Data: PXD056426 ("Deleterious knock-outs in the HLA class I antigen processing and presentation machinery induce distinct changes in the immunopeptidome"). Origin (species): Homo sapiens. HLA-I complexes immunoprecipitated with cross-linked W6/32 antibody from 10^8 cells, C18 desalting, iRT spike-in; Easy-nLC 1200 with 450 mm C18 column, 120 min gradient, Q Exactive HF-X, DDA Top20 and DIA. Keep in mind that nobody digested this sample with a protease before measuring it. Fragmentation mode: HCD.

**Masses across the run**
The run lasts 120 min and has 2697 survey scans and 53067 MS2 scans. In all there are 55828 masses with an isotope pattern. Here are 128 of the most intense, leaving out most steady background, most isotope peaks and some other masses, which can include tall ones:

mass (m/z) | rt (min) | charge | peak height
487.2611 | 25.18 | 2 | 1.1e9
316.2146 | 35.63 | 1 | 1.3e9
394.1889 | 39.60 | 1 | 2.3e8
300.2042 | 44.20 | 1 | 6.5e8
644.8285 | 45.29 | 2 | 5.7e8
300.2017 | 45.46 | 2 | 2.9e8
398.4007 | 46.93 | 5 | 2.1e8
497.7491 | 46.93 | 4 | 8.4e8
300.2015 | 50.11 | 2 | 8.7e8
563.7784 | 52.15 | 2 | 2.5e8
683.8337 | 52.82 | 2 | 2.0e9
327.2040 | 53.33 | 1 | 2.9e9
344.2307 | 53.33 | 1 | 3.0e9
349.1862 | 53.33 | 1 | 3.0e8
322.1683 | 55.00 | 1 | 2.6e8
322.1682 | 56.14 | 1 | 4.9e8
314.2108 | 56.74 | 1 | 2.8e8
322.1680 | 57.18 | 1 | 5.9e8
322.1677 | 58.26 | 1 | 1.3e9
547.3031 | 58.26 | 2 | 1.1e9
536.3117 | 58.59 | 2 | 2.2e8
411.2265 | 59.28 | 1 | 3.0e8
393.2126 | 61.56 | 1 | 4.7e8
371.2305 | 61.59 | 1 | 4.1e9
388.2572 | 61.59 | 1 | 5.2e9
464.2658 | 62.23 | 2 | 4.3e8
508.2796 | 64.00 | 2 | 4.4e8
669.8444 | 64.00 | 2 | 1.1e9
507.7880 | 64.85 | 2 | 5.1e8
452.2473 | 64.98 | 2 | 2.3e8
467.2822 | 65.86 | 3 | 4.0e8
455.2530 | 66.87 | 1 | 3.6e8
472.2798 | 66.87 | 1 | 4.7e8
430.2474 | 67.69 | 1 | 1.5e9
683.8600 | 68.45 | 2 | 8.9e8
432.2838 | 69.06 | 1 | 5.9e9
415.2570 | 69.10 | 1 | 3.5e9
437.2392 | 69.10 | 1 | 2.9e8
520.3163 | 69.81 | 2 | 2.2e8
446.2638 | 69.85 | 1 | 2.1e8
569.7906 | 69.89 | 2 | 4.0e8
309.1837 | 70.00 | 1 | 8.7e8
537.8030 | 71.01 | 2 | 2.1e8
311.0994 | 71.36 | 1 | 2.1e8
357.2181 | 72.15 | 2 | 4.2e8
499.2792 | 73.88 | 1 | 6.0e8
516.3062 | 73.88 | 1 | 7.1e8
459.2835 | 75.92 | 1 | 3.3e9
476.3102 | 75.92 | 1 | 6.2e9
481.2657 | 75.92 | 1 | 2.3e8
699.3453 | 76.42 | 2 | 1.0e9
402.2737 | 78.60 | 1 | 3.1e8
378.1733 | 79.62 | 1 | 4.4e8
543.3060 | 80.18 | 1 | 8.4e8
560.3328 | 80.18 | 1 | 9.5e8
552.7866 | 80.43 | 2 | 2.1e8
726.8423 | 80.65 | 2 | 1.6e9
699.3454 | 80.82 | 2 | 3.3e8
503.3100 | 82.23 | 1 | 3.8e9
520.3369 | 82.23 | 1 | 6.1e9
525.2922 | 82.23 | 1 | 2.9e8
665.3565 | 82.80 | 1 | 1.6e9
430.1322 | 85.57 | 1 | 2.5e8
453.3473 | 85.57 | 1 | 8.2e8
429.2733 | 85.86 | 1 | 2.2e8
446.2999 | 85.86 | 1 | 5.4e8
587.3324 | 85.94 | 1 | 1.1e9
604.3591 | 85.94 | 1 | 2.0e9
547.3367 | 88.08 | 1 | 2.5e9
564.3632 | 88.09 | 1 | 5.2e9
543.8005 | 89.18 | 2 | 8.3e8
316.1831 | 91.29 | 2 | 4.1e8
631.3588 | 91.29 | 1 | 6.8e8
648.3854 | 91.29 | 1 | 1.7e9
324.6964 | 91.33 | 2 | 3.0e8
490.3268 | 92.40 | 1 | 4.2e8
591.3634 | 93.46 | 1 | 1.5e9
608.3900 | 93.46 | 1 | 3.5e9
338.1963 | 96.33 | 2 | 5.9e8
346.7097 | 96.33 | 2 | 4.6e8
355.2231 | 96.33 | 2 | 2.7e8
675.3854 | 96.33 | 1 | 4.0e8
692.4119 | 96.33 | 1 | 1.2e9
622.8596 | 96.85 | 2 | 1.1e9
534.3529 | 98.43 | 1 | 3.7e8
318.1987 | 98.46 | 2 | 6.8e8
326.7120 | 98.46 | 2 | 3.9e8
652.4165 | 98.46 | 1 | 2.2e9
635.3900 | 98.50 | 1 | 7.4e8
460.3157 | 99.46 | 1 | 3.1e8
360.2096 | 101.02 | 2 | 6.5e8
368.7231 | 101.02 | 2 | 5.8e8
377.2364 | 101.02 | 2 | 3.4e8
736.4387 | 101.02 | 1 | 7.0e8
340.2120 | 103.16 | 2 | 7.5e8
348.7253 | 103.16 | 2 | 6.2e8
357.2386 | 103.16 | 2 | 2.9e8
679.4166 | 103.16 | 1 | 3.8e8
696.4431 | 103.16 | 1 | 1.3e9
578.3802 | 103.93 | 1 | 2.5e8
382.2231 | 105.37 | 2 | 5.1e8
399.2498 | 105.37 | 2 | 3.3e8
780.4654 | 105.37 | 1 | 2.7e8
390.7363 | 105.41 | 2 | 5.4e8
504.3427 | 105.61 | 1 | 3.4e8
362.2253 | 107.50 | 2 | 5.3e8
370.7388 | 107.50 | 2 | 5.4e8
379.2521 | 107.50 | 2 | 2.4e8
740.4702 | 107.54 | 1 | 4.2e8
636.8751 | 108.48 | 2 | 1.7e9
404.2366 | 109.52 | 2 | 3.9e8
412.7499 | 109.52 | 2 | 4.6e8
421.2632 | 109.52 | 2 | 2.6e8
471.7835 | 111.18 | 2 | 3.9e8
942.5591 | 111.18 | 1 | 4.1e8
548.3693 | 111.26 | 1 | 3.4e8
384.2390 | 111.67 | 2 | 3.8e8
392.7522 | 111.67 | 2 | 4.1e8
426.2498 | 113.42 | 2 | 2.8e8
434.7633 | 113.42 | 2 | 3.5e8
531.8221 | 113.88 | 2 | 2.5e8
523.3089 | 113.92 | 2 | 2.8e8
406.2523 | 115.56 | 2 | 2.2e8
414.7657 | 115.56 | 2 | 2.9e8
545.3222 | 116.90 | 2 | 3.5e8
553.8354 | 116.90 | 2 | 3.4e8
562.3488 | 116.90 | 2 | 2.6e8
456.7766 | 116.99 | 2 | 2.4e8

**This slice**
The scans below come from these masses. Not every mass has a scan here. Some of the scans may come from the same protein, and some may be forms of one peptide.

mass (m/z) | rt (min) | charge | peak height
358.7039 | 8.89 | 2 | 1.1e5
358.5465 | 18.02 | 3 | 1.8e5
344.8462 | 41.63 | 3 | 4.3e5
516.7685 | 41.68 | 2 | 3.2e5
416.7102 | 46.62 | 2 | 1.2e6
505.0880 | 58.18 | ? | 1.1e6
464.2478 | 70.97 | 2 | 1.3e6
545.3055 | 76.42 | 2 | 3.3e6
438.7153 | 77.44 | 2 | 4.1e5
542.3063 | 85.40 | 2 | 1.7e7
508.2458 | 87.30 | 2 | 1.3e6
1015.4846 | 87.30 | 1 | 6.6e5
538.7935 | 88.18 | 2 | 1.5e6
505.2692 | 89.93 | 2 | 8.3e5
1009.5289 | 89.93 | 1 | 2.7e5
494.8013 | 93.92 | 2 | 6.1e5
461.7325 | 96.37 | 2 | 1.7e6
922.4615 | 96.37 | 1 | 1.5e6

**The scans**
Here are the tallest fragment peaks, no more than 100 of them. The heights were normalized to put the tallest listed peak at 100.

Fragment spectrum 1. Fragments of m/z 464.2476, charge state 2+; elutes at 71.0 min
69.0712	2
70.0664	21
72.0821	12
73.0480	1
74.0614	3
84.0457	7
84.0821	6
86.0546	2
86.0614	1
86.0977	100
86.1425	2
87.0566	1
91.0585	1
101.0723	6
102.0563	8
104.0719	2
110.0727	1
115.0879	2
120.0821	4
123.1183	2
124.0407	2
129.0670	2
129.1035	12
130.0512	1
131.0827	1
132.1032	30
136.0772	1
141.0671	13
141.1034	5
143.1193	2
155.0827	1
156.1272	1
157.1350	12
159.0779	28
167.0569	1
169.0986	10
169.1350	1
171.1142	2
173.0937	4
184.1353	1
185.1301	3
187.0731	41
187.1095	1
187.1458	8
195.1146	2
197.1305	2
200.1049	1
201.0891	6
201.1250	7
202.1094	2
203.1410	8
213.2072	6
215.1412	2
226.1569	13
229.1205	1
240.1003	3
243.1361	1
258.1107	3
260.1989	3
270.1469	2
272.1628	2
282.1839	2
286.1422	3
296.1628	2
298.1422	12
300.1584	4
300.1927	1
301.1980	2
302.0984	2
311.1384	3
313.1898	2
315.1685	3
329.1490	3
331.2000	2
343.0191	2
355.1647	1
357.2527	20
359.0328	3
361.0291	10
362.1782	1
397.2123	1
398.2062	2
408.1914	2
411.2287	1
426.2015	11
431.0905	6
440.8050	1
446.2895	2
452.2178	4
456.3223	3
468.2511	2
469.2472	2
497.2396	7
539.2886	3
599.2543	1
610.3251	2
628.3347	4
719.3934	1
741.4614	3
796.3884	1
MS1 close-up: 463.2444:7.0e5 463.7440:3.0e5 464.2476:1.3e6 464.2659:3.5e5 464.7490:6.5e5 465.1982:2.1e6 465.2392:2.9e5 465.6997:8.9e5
ID: GELPAEQAI - 99%
Protein: Ubiquitin carboxyl-terminal hydrolase 9X (USP9X, Q93008) (or a close relative)
Peak identities: 70.0664 = Imm-P | 84.0457 = Imm-E-H2O | 86.0977 = Imm-L/I | 101.0723 = Imm-Q | 102.0563 = Imm-E | 132.1032 = y1 | 141.1034 = internal PA-CO | 159.0779 = a2 | 169.0986 = internal PA | 173.0937 = internal AE-CO | 185.1301 = y2-H2O | 187.0731 = b2 | 200.1049 = internal QA | 201.0891 = internal AE | 203.1410 = y2 | 215.1412 = internal EL-CO | 240.1003 = internal EQ-H2O | 243.1361 = internal EL | 258.1107 = internal EQ | 272.1628 = a3 | 282.1839 = internal LPA | 298.1422 = internal PAE | 300.1584 = b3 | 311.1384 = internal AEQ-H2O | 313.1898 = y3-H2O | 329.1490 = internal AEQ | 331.2000 = y3 | 397.2123 = b4 | 411.2287 = internal ELPA | 426.2015 = internal PAEQ | 468.2511 = b5 | 497.2396 = internal PAEQA | 610.3251 = y6-H2O | 628.3347 = y6 | 796.3884 = b8

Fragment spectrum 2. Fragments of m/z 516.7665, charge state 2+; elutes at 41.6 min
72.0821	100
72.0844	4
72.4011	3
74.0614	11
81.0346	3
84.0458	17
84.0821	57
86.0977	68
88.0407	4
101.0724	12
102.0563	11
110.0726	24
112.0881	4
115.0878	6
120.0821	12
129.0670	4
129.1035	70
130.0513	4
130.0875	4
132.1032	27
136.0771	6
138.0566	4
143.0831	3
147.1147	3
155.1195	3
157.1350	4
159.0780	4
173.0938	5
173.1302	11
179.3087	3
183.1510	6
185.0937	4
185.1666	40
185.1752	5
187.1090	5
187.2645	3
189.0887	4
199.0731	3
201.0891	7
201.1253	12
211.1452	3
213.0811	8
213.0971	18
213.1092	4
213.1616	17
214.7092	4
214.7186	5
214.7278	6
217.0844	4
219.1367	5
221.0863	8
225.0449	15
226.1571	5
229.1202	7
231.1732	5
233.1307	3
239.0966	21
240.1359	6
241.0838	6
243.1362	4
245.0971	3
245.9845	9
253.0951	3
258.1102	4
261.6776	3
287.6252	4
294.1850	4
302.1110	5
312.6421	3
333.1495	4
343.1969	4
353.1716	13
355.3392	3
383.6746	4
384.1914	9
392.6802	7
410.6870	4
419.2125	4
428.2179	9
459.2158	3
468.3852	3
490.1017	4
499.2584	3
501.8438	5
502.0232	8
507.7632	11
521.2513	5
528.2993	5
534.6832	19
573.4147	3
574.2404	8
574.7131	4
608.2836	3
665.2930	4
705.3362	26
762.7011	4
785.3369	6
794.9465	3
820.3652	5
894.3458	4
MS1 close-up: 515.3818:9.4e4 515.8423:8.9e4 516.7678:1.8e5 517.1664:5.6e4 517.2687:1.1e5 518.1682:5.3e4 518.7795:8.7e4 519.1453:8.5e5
ID: VLDPSHHDI - 99%
Protein: Non-receptor tyrosine-protein kinase TYK2 (TYK2, P29597)
Peak identities: 72.0821 = Imm-V | 86.0977 = Imm-L/I | 88.0407 = Imm-D | 110.0726 = Imm-H | 132.1032 = y1 | 185.1666 = a2 | 213.1616 = b2 | 229.1202 = y2-H2O | 353.1716 = y6^2 | 384.1914 = y3 | 410.6870 = y7^2 | 459.2158 = internal PSHH | 507.7632 = p-H2O^2 | 521.2513 = y4 | 574.2404 = internal PSHHD | 608.2836 = y5 | 705.3362 = y6 | 820.3652 = y7

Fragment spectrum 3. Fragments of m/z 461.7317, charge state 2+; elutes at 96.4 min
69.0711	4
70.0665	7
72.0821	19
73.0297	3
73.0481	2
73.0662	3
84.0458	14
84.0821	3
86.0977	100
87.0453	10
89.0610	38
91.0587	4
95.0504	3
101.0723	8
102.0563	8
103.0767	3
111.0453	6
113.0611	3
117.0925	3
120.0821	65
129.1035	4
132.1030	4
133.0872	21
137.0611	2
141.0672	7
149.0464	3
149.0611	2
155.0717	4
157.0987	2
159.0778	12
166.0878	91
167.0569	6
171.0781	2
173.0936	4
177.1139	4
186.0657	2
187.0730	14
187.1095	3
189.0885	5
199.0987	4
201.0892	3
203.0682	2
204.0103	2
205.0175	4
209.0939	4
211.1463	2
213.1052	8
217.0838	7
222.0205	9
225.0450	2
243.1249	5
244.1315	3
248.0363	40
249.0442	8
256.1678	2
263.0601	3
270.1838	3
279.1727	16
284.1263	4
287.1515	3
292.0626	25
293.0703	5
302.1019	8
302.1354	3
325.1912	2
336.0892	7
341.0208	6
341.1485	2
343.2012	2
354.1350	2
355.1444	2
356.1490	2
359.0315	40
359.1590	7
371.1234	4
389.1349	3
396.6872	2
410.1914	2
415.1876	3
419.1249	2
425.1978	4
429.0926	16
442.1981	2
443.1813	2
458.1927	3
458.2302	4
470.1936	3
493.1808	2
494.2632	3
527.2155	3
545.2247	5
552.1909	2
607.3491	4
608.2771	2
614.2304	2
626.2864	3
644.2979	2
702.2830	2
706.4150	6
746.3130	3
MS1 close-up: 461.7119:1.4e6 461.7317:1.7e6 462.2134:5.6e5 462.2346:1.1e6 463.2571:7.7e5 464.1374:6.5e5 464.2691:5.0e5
ID: GEDSVGVIF - 90%
Protein: Phosphatidylinositol 4,5-bisphosphate 3-kinase catalytic subunit beta isoform (PIK3CB, P42338)
Peak identities: 72.0821 = Imm-V | 84.0458 = Imm-E-H2O | 86.0977 = Imm-L/I | 102.0563 = Imm-E | 120.0821 = Imm-F | 129.1035 = internal VG-CO | 157.0987 = internal VG | 159.0778 = a2 | 166.0878 = y1 | 187.0730 = b2 | 187.1095 = internal SV | 203.0682 = internal DS | 244.1315 = internal SVG | 256.1678 = internal VGV | 270.1838 = internal GVI | 279.1727 = y2 | 284.1263 = internal DSV-H2O | 302.1019 = b3 | 302.1354 = internal DSV | 343.2012 = internal SVGV | 359.1590 = internal DSVG | 371.1234 = b4-H2O | 389.1349 = b4 | 470.1936 = b5-H2O | 527.2155 = b6-H2O | 545.2247 = b6 | 626.2864 = b7-H2O | 644.2979 = b7

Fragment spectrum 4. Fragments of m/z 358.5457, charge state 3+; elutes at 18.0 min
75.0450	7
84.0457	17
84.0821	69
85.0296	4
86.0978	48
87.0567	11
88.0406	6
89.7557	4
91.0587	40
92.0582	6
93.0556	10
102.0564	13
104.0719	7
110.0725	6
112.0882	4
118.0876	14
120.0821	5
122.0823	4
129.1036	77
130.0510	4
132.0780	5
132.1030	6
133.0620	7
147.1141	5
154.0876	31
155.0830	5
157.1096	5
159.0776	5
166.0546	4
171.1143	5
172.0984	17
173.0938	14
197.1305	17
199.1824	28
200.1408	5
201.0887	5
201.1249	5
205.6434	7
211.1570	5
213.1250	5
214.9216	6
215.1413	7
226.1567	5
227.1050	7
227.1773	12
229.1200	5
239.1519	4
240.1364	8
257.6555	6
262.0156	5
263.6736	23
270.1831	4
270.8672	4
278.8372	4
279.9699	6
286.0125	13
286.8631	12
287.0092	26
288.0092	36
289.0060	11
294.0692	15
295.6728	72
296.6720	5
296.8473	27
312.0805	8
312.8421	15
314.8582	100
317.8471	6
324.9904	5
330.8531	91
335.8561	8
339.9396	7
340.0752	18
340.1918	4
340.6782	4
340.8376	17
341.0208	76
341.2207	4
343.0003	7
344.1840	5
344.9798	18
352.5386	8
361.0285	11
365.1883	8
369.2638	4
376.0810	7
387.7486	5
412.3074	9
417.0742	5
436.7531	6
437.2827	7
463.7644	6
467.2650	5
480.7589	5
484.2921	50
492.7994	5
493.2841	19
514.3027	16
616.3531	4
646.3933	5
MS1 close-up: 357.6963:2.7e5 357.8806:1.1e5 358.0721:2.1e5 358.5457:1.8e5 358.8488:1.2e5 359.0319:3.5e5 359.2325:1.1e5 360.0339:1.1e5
ID: unknown

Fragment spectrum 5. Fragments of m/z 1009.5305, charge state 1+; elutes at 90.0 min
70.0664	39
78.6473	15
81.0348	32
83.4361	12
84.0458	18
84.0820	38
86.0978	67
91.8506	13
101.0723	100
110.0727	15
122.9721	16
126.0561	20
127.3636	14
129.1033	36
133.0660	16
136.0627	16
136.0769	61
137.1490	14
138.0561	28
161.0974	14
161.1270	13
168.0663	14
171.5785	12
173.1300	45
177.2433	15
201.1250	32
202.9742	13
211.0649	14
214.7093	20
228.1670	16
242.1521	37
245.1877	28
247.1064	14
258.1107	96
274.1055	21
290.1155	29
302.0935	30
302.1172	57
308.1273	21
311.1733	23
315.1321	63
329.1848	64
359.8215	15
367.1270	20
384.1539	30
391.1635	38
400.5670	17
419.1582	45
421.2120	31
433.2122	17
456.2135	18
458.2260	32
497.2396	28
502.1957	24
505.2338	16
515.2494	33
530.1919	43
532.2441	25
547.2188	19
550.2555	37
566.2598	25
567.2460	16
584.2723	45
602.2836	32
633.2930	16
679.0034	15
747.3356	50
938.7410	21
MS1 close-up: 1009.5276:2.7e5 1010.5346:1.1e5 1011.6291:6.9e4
ID: SLQEGSYLL - 99%
Protein: Little elongation complex subunit 2 (ICE2, Q659A1)
Peak identities: 84.0458 = Imm-E-H2O | 86.0978 = Imm-L/I | 101.0723 = Imm-Q | 136.0769 = Imm-Y | 173.1300 = a2 | 201.1250 = b2 | 245.1877 = y2 | 274.1055 = internal EGS | 290.1155 = internal GSY-H2O | 308.1273 = internal GSY | 315.1321 = internal QEG | 329.1848 = b3 | 421.2120 = internal GSYL | 458.2260 = b4 | 497.2396 = b5-H2O | 515.2494 = b5 | 584.2723 = b6-H2O | 602.2836 = b6 | 747.3356 = b7-H2O

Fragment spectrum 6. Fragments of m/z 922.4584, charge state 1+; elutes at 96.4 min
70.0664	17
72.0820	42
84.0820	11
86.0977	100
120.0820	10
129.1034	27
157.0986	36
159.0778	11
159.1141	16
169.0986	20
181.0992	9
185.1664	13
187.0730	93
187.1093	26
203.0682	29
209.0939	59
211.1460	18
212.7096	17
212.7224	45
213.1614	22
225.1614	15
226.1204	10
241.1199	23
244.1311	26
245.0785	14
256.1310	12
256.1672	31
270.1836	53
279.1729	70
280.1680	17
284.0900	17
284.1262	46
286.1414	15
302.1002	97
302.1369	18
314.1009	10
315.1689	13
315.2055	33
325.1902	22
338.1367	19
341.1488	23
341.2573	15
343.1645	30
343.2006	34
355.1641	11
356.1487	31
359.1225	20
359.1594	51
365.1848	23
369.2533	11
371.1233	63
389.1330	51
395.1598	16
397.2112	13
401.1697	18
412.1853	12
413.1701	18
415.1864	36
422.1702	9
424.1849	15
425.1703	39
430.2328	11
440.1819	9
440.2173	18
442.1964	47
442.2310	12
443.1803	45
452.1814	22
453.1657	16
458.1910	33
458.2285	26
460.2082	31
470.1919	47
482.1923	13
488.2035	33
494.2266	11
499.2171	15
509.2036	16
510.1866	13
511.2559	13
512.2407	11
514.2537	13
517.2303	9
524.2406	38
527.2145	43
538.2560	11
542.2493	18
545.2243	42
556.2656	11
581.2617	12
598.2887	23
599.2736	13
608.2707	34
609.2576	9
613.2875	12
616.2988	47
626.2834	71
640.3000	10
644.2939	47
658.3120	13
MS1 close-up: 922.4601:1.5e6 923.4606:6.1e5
The same neutral mass as scan 3, at another charge and at about the same time. The peaks in common include scan 3's b2, b3, b4, b6, b7 and y2.
ID: GEDSVGVIF - 99%
Protein: Phosphatidylinositol 4,5-bisphosphate 3-kinase catalytic subunit beta isoform (PIK3CB, P42338)
Peak identities: 72.0820 = Imm-V | 86.0977 = Imm-L/I | 120.0820 = Imm-F | 159.0778 = a2 | 187.0730 = b2 | 226.1204 = internal SVG-H2O | 244.1311 = internal SVG | 256.1672 = internal VGV | 270.1836 = internal GVI | 279.1729 = y2 | 284.1262 = internal DSV-H2O | 302.1002 = b3 | 302.1369 = internal DSV | 343.2006 = internal SVGV | 359.1594 = internal DSVG | 369.2533 = internal VGVI | 371.1233 = b4-H2O | 389.1330 = b4 | 460.2082 = a5 | 470.1919 = b5-H2O | 488.2035 = b5 | 517.2303 = a6 | 527.2145 = b6-H2O | 545.2243 = b6 | 616.2988 = a7 | 626.2834 = b7-H2O | 644.2939 = b7

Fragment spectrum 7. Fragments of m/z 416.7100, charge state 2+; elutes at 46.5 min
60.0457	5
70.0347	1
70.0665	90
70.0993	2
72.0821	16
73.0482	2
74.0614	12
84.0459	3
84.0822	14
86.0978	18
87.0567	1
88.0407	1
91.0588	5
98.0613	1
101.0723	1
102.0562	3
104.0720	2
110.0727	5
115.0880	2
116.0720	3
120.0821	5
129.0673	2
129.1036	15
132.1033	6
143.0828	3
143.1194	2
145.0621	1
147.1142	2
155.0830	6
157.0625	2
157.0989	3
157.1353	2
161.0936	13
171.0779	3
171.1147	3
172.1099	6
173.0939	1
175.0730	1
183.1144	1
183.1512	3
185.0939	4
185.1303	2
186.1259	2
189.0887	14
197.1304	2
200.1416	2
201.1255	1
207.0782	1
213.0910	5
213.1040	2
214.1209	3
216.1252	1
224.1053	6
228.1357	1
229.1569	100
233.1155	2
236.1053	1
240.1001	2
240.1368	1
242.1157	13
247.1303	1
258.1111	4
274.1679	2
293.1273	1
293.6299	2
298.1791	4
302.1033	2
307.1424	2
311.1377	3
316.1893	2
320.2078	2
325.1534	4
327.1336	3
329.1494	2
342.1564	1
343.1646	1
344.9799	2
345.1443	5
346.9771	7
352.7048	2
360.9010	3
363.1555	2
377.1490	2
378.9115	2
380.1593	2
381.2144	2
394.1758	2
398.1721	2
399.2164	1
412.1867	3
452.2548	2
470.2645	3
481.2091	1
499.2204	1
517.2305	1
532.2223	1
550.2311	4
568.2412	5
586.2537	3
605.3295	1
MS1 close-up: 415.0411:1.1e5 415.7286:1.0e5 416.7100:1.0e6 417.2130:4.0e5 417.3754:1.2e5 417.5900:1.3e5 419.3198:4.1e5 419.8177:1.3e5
ID: TSSSPGSPL - 50% or TSSSPGSPI - 50%
Protein: Plasma membrane calcium-transporting ATPase 1 (ATP2B1, P20020) (or a close relative)
Peak identities under the best match: 60.0457 = Imm-S | 70.0665 = Imm-P | 74.0614 = a1 | 86.0978 = Imm-L/I | 132.1033 = y1 | 145.0621 = internal GS | 155.0830 = internal PG | 157.0625 = internal SS-H2O | 157.0989 = internal SP-CO | 161.0936 = a2 | 171.0779 = b2-H2O | 175.0730 = internal SS | 185.0939 = internal SP | 189.0887 = b2 | 224.1053 = internal SPG-H2O | 229.1569 = y2 | 242.1157 = internal SPG | 258.1111 = b3-H2O | 298.1791 = y3-H2O | 316.1893 = y3 | 329.1494 = internal SSPG | 345.1443 = b4-H2O | 363.1555 = b4 | 452.2548 = y5-H2O | 470.2645 = y5 | 499.2204 = b6-H2O | 517.2305 = b6 | 586.2537 = b7-H2O

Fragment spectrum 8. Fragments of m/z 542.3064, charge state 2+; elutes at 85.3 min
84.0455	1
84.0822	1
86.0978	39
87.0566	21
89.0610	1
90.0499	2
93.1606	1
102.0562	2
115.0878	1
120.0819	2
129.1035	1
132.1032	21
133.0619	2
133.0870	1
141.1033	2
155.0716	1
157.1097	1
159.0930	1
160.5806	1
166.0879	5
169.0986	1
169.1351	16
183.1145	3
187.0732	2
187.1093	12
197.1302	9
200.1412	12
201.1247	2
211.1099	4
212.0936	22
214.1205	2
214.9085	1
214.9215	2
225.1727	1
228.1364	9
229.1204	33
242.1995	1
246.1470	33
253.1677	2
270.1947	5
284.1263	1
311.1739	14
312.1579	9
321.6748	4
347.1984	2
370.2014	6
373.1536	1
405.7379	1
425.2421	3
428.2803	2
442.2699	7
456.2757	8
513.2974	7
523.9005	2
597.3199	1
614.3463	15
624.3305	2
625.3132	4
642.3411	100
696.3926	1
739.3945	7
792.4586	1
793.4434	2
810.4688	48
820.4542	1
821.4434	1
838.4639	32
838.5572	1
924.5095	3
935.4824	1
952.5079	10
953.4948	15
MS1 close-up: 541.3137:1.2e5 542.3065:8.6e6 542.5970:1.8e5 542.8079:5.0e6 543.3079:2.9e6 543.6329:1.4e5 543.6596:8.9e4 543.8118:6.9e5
ID: RLWGEPVNL - 99%
Protein: Ubiquitin carboxyl-terminal hydrolase 9X (USP9X, Q93008) (or a close relative)
Peak identities: 84.0455 = Imm-E-H2O | 86.0978 = Imm-L/I | 87.0566 = Imm-N | 102.0562 = Imm-E | 132.1032 = y1 | 159.0930 = Imm-W | 169.1351 = internal PV-CO | 187.0732 = internal GE | 197.1302 = internal PV | 214.1205 = internal VN | 228.1364 = y2-H2O | 229.1204 = y2-NH3 | 242.1995 = a2 | 246.1470 = y2 | 253.1677 = b2-NH3 | 270.1947 = b2 | 284.1263 = internal GEP | 311.1739 = internal PVN | 321.6748 = b5^2 | 370.2014 = b6^2 | 373.1536 = internal WGE | 425.2421 = y4-NH3 | 428.2803 = a3 | 442.2699 = y4 | 456.2757 = b3 | 513.2974 = b4 | 614.3463 = a5 | 624.3305 = b5-H2O | 625.3132 = b5-NH3 | 642.3411 = b5 | 739.3945 = b6 | 810.4688 = a7 | 820.4542 = b7-H2O | 821.4434 = b7-NH3 | 838.4639 = b7 | 924.5095 = a8 | 935.4824 = b8-NH3 | 952.5079 = b8

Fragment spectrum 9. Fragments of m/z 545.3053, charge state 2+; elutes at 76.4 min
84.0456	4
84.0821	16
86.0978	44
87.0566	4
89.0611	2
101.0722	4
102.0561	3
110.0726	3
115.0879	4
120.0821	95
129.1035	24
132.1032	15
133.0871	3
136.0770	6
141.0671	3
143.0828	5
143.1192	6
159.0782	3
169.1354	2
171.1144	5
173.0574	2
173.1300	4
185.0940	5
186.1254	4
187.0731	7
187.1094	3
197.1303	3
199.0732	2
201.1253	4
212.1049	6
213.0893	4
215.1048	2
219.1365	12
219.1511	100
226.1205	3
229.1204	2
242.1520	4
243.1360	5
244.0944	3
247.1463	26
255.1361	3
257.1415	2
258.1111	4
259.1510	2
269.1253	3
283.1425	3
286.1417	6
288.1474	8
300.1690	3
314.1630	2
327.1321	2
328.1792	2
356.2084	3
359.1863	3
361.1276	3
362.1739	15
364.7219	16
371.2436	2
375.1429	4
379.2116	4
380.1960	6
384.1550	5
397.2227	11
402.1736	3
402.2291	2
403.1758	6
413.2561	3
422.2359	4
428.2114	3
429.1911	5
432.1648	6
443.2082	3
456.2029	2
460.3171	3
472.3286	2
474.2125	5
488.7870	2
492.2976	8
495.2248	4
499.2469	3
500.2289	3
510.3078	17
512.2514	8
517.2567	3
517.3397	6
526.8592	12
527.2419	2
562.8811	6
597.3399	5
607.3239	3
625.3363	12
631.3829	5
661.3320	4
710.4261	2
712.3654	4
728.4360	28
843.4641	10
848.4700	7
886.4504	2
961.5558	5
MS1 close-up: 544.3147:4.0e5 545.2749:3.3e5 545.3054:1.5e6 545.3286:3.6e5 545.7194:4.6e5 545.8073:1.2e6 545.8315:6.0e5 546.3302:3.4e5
ID: FVDPNGKISL - 99%
Protein: Golgi-specific brefeldin A-resistance guanine nucleotide exchange factor 1 (GBF1, Q92538)
Peak identities: 84.0821 = Imm-K-NH3 | 86.0978 = Imm-L/I | 87.0566 = Imm-N | 120.0821 = Imm-F | 132.1032 = y1 | 185.0940 = internal DP-CO | 186.1254 = internal GK | 187.1094 = internal VD-CO | 201.1253 = y2-H2O | 212.1049 = internal PN | 213.0893 = internal DP | 215.1048 = internal VD | 219.1365 = y2 | 219.1511 = a2 | 247.1463 = b2 | 269.1253 = internal PNG | 300.1690 = internal NGK | 327.1321 = internal DPN | 356.2084 = y7-NH3^2 | 362.1739 = b3 | 364.7219 = y7^2 | 384.1550 = internal DPNG | 397.2227 = internal PNGK | 413.2561 = internal NGKI | 422.2359 = y8^2 | 460.3171 = y4 | 510.3078 = internal PNGKI | 517.3397 = y5 | 597.3399 = internal PNGKIS | 631.3829 = y6 | 710.4261 = y7-H2O | 728.4360 = y7 | 843.4641 = y8

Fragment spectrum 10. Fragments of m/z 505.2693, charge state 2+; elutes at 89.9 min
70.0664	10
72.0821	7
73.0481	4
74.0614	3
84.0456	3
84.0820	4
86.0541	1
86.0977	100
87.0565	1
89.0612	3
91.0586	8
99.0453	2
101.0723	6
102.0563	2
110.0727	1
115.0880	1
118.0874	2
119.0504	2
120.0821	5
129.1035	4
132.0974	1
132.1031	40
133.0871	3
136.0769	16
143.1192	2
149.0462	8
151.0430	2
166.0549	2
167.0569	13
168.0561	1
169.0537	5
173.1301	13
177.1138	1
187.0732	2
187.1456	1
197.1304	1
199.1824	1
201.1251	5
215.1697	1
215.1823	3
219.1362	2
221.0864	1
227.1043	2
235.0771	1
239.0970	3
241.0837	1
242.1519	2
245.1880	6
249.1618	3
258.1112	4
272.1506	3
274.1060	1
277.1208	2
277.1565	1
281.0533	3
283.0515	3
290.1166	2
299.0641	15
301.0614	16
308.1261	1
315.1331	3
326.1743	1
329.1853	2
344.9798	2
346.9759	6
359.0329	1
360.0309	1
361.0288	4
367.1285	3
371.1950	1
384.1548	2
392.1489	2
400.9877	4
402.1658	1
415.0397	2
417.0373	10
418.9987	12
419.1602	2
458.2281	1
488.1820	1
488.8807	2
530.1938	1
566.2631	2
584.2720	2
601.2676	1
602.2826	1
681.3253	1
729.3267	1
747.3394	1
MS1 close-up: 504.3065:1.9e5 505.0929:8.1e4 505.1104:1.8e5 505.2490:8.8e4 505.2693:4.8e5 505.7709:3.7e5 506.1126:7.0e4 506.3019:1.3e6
Same neutral mass as scan 5, at another charge and at about the same time. The peaks in common include scan 5's b2, b3, b4, b6 and y2.
ID: SLQEGSYLL - 99%
Protein: Little elongation complex subunit 2 (ICE2, Q659A1)
Peak identities: 84.0456 = Imm-E-H2O | 86.0977 = Imm-L/I | 101.0723 = Imm-Q | 102.0563 = Imm-E | 132.1031 = y1 | 136.0769 = Imm-Y | 173.1301 = a2 | 187.0732 = internal EG | 201.1251 = b2 | 242.1519 = internal LQ | 245.1880 = y2 | 249.1618 = internal YL-CO | 258.1112 = internal QE | 274.1060 = internal EGS | 277.1565 = internal YL | 290.1166 = internal GSY-H2O | 308.1261 = internal GSY | 315.1331 = internal QEG | 329.1853 = b3 | 371.1950 = internal LQE | 402.1658 = internal QEGS | 458.2281 = b4 | 584.2720 = b6-H2O | 602.2826 = b6 | 747.3394 = b7-H2O

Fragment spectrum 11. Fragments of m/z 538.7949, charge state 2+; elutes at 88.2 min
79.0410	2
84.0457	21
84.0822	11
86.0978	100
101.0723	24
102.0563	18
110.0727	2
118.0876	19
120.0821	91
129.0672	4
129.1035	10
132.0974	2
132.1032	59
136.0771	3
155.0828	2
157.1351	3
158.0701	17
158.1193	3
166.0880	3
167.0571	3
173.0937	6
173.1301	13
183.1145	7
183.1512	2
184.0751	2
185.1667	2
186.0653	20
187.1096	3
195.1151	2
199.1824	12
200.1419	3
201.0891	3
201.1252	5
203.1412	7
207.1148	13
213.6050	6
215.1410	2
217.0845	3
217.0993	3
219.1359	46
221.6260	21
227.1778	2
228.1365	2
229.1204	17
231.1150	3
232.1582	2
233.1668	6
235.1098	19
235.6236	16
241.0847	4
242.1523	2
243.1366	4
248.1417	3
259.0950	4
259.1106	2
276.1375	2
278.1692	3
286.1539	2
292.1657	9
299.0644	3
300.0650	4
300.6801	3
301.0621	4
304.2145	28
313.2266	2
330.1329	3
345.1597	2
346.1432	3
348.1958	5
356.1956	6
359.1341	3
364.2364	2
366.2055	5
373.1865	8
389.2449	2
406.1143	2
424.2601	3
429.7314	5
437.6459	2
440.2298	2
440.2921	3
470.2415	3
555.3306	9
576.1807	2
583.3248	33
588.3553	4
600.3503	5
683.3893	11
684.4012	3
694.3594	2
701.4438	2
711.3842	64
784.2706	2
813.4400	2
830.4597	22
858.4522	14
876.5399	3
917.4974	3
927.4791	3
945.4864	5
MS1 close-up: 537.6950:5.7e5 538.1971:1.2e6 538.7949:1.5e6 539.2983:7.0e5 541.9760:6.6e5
ID: RESPLQFSL - 99%
Protein: Rap guanine nucleotide exchange factor 6 (RAPGEF6, Q8TEU7)
Peak identities: 84.0457 = Imm-E-H2O | 86.0978 = Imm-L/I | 101.0723 = Imm-Q | 102.0563 = Imm-E | 120.0821 = Imm-F | 132.1032 = y1 | 201.1252 = y2-H2O | 207.1148 = internal FS-CO | 217.0845 = internal ES | 217.0993 = internal FS-H2O | 219.1359 = y2 | 235.1098 = internal FS | 235.6236 = b4^2 | 242.1523 = internal LQ | 248.1417 = internal QF-CO | 276.1375 = internal QF | 286.1539 = b2 | 292.1657 = b5^2 | 348.1958 = y3-H2O | 356.1956 = b6^2 | 366.2055 = y3 | 373.1865 = b3 | 429.7314 = b7^2 | 470.2415 = b4 | 555.3306 = a5 | 583.3248 = b5 | 683.3893 = a6 | 684.4012 = a6 isotope | 694.3594 = b6-NH3 | 711.3842 = b6 | 830.4597 = a7 | 858.4522 = b7 | 917.4974 = a8 | 927.4791 = b8-H2O | 945.4864 = b8

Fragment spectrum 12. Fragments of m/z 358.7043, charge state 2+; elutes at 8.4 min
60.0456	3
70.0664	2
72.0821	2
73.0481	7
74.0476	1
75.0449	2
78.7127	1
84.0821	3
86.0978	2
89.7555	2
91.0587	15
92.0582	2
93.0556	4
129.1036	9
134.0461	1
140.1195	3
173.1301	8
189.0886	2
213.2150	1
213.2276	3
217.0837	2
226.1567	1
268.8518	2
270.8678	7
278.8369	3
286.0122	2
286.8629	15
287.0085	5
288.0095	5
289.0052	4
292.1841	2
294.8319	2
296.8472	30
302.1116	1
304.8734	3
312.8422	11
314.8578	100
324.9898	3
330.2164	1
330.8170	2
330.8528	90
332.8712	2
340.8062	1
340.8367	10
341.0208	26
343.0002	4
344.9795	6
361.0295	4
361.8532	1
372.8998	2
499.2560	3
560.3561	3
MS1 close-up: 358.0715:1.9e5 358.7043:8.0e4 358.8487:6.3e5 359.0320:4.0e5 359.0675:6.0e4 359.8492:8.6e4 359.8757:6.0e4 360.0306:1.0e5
ID: no peptide assigned

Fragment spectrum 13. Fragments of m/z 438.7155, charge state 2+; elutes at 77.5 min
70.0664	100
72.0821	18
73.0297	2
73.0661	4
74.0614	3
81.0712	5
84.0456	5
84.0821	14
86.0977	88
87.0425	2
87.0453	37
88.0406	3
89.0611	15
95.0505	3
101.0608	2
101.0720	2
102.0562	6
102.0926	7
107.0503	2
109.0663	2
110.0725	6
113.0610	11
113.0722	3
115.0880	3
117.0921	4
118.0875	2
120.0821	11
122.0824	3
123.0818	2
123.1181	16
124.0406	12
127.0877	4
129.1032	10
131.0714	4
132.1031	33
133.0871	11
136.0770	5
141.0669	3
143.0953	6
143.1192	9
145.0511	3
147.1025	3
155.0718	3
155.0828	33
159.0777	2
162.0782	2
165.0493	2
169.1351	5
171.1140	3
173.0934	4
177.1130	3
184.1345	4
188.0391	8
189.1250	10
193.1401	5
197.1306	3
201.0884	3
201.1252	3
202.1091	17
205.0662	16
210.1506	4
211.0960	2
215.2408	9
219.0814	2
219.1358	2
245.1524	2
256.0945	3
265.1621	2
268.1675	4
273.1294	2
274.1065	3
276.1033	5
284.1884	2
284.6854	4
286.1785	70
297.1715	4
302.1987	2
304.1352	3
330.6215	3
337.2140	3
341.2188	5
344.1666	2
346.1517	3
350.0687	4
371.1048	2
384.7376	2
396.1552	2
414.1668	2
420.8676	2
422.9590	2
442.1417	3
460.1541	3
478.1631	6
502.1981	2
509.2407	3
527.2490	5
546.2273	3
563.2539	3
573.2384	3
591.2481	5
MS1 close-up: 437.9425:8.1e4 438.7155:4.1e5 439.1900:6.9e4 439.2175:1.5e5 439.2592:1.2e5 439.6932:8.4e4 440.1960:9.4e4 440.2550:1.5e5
ID: GM[Oxidation]ASDIPGL - 99%
Protein: Golgi-specific brefeldin A-resistance guanine nucleotide exchange factor 1 (GBF1, Q92538)
Peak identities: 70.0664 = Imm-P | 86.0977 = Imm-L/I | 88.0406 = Imm-D | 127.0877 = internal PG-CO | 132.1031 = y1 | 141.0669 = b2-CH4SO | 155.0828 = internal PG | 159.0777 = internal AS | 171.1140 = y2-H2O | 189.1250 = y2 | 205.0662 = b2 | 219.0814 = internal M[Oxidation]A | 256.0945 = internal ASD-H2O | 268.1675 = y3-H2O | 274.1065 = internal ASD | 276.1033 = b3 | 286.1785 = y3 | 414.1668 = b5-CH4SO | 460.1541 = b5-H2O | 478.1631 = b5 | 527.2490 = b6-CH4SO | 563.2539 = a6 | 573.2384 = b6-H2O | 591.2481 = b6

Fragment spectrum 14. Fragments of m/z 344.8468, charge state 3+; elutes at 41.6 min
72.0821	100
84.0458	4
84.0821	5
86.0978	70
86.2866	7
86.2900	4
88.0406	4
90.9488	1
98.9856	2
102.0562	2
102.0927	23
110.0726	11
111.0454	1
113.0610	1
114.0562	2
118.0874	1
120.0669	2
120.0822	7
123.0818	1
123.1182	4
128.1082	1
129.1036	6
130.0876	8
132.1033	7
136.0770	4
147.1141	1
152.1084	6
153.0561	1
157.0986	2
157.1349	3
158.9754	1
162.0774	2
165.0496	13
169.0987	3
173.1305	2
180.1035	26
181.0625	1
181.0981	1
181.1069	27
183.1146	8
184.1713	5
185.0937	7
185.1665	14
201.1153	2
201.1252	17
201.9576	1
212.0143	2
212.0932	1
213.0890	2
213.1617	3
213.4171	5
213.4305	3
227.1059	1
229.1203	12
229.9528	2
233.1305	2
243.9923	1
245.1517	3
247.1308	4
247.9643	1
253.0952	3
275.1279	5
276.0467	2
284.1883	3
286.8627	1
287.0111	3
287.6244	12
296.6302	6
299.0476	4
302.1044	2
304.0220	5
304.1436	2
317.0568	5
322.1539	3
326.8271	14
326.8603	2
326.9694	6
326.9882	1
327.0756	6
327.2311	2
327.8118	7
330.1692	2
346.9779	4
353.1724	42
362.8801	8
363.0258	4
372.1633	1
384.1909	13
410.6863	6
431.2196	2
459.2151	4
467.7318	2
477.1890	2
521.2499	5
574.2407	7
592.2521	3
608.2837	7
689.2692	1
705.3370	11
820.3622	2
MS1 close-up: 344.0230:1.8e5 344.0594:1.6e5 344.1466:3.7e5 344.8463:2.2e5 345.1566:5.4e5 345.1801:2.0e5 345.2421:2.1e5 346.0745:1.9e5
Same neutral mass as scan 2, at another charge and at about the same time. Recurring here: scan 2's y1, y3, y4, y5, y6, y6^2, y7 and y7^2.
ID: VLDPSHHDI - 99%
Protein: Non-receptor tyrosine-protein kinase TYK2 (TYK2, P29597)
Peak identities: 72.0821 = Imm-V | 86.0978 = Imm-L/I | 88.0406 = Imm-D | 110.0726 = Imm-H | 132.1033 = y1 | 157.0986 = internal PS-CO | 185.0937 = internal PS | 185.1665 = a2 | 213.0890 = internal DP | 213.1617 = b2 | 229.1203 = y2-H2O | 247.1308 = y2 | 253.0952 = internal HD | 275.1279 = internal HH | 304.1436 = internal PSH-H2O | 322.1539 = internal PSH | 353.1724 = y6^2 | 384.1909 = y3 | 410.6863 = y7^2 | 459.2151 = internal PSHH | 477.1890 = internal SHHD | 521.2499 = y4 | 574.2407 = internal PSHHD | 608.2837 = y5 | 705.3370 = y6 | 820.3622 = y7

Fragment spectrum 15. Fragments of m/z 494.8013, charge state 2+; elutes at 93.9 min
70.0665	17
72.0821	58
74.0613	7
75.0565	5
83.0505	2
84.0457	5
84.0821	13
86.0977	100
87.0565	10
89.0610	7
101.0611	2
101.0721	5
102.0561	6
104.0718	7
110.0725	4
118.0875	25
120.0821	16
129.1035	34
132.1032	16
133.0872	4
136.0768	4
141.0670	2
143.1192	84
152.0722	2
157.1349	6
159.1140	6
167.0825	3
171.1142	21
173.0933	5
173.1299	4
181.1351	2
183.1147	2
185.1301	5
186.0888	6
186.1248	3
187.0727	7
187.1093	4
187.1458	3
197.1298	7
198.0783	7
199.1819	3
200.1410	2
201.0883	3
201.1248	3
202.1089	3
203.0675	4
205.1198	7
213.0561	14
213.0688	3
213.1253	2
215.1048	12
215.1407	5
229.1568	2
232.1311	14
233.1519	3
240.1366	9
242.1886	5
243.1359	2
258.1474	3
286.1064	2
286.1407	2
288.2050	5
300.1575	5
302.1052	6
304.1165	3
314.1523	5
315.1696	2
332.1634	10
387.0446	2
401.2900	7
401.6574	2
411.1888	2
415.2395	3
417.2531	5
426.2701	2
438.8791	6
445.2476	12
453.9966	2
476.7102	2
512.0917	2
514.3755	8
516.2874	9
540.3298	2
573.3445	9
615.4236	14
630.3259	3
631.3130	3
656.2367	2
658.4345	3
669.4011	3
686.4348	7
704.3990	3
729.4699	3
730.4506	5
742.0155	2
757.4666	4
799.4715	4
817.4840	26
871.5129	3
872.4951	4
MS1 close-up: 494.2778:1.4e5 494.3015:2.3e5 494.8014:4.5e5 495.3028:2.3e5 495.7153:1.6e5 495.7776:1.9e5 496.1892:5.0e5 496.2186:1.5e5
ID: KLPSFLANV - 99%
Protein: N-acetylgalactosamine kinase (GALK2, Q01415)
Peak identities: 70.0665 = Imm-P | 72.0821 = Imm-V | 84.0821 = Imm-K-NH3 | 86.0977 = Imm-L/I | 87.0565 = Imm-N | 118.0875 = y1 | 120.0821 = Imm-F | 215.1048 = y2-NH3 | 232.1311 = y2 | 242.1886 = b2 | 286.1407 = y3-NH3 | 314.1523 = internal PSF-H2O | 332.1634 = internal PSF | 426.2701 = b4 | 445.2476 = internal LPSF | 516.2874 = internal PSFLA | 573.3445 = b5 | 630.3259 = internal PSFLAN | 658.4345 = a6 | 669.4011 = b6-NH3 | 686.4348 = b6 | 729.4699 = a7 | 757.4666 = b7 | 871.5129 = b8

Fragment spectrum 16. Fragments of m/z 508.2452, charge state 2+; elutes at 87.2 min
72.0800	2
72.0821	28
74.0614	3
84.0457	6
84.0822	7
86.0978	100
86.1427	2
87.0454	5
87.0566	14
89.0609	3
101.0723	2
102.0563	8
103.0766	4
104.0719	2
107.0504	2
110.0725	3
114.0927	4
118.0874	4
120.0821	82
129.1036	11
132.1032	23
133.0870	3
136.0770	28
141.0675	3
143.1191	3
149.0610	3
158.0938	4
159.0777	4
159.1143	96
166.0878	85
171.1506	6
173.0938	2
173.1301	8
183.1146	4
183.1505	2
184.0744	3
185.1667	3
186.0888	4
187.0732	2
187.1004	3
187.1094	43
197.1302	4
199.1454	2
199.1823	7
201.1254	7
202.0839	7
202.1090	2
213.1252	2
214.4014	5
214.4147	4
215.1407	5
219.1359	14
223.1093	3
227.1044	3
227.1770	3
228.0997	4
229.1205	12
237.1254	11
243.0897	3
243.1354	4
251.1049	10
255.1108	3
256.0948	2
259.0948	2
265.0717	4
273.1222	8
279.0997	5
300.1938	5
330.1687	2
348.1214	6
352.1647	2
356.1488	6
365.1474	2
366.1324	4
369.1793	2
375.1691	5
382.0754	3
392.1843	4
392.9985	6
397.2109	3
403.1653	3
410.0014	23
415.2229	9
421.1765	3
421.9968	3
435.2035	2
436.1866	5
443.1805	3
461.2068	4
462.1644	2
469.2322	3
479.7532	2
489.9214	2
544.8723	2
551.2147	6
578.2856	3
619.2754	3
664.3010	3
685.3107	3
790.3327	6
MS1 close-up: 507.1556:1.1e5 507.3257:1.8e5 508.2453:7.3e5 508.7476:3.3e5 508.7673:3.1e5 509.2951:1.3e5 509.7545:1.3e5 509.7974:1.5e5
ID: SVIDYSNAF - 99%
Protein: Retrotransposon-derived protein PEG10 (PEG10, Q86TG7)
Peak identities: 72.0800 = Imm-V | 86.0978 = Imm-L/I | 87.0566 = Imm-N | 120.0821 = Imm-F | 136.0770 = Imm-Y | 158.0938 = internal NA-CO | 159.1143 = a2 | 166.0878 = y1 | 184.0744 = internal SN-H2O | 186.0888 = internal NA | 187.1094 = b2 | 201.1254 = internal ID-CO | 202.0839 = internal SN | 223.1093 = internal YS-CO | 229.1205 = internal ID | 237.1254 = y2 | 251.1049 = internal YS | 255.1108 = internal SNA-H2O | 273.1222 = internal SNA | 279.0997 = internal DY | 300.1938 = b3 | 348.1214 = internal DYS-H2O | 365.1474 = internal YSN | 366.1324 = internal DYS | 392.1843 = internal IDY | 397.2109 = b4-H2O | 415.2229 = b4 | 421.1765 = y4-NH3 | 436.1866 = internal YSNA | 578.2856 = b5

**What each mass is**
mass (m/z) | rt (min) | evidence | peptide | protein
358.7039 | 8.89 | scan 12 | unassigned | -
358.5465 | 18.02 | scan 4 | unassigned | -
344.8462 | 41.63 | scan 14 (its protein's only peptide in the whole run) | VLDPSHHDI | TYK2 (rests on one peptide)
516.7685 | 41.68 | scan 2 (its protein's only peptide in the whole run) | VLDPSHHDI | TYK2 (rests on one peptide)
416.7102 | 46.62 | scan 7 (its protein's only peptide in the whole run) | TSSSPGSPL (I or L uncertain) | ATP2B1 (or a close relative) (rests on one peptide)
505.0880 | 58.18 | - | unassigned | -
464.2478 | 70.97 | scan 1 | GELPAEQAI | USP9X (or a close relative)
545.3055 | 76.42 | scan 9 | FVDPNGKISL | GBF1
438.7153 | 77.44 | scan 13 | GM[Oxidation]ASDIPGL | GBF1
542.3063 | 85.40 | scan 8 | RLWGEPVNL | USP9X (or a close relative)
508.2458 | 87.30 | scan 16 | SVIDYSNAF | PEG10
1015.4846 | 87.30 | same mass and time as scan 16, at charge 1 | SVIDYSNAF | PEG10
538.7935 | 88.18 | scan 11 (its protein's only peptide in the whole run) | RESPLQFSL | RAPGEF6 (rests on one peptide)
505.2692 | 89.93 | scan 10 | SLQEGSYLL | ICE2
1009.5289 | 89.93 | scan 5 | SLQEGSYLL | ICE2
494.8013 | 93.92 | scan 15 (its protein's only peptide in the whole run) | KLPSFLANV | GALK2 (rests on one peptide)
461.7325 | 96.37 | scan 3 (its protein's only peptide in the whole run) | GEDSVGVIF | PIK3CB (rests on one peptide)
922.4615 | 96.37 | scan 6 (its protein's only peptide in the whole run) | GEDSVGVIF | PIK3CB (rests on one peptide)

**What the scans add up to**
- Scans 1 and 8: 2 peptides of Ubiquitin carboxyl-terminal hydrolase 9X (USP9X, Q93008). These scans cover residues 1481-1489 and 1672-1680 of its 2554 residues. Each could also come from a close relative.
- Scans 9 and 13: 2 peptides of Golgi-specific brefeldin A-resistance guanine nucleotide exchange factor 1 (GBF1, Q92538). These scans cover residues 637-645 and 1054-1063 of its 1860 residues.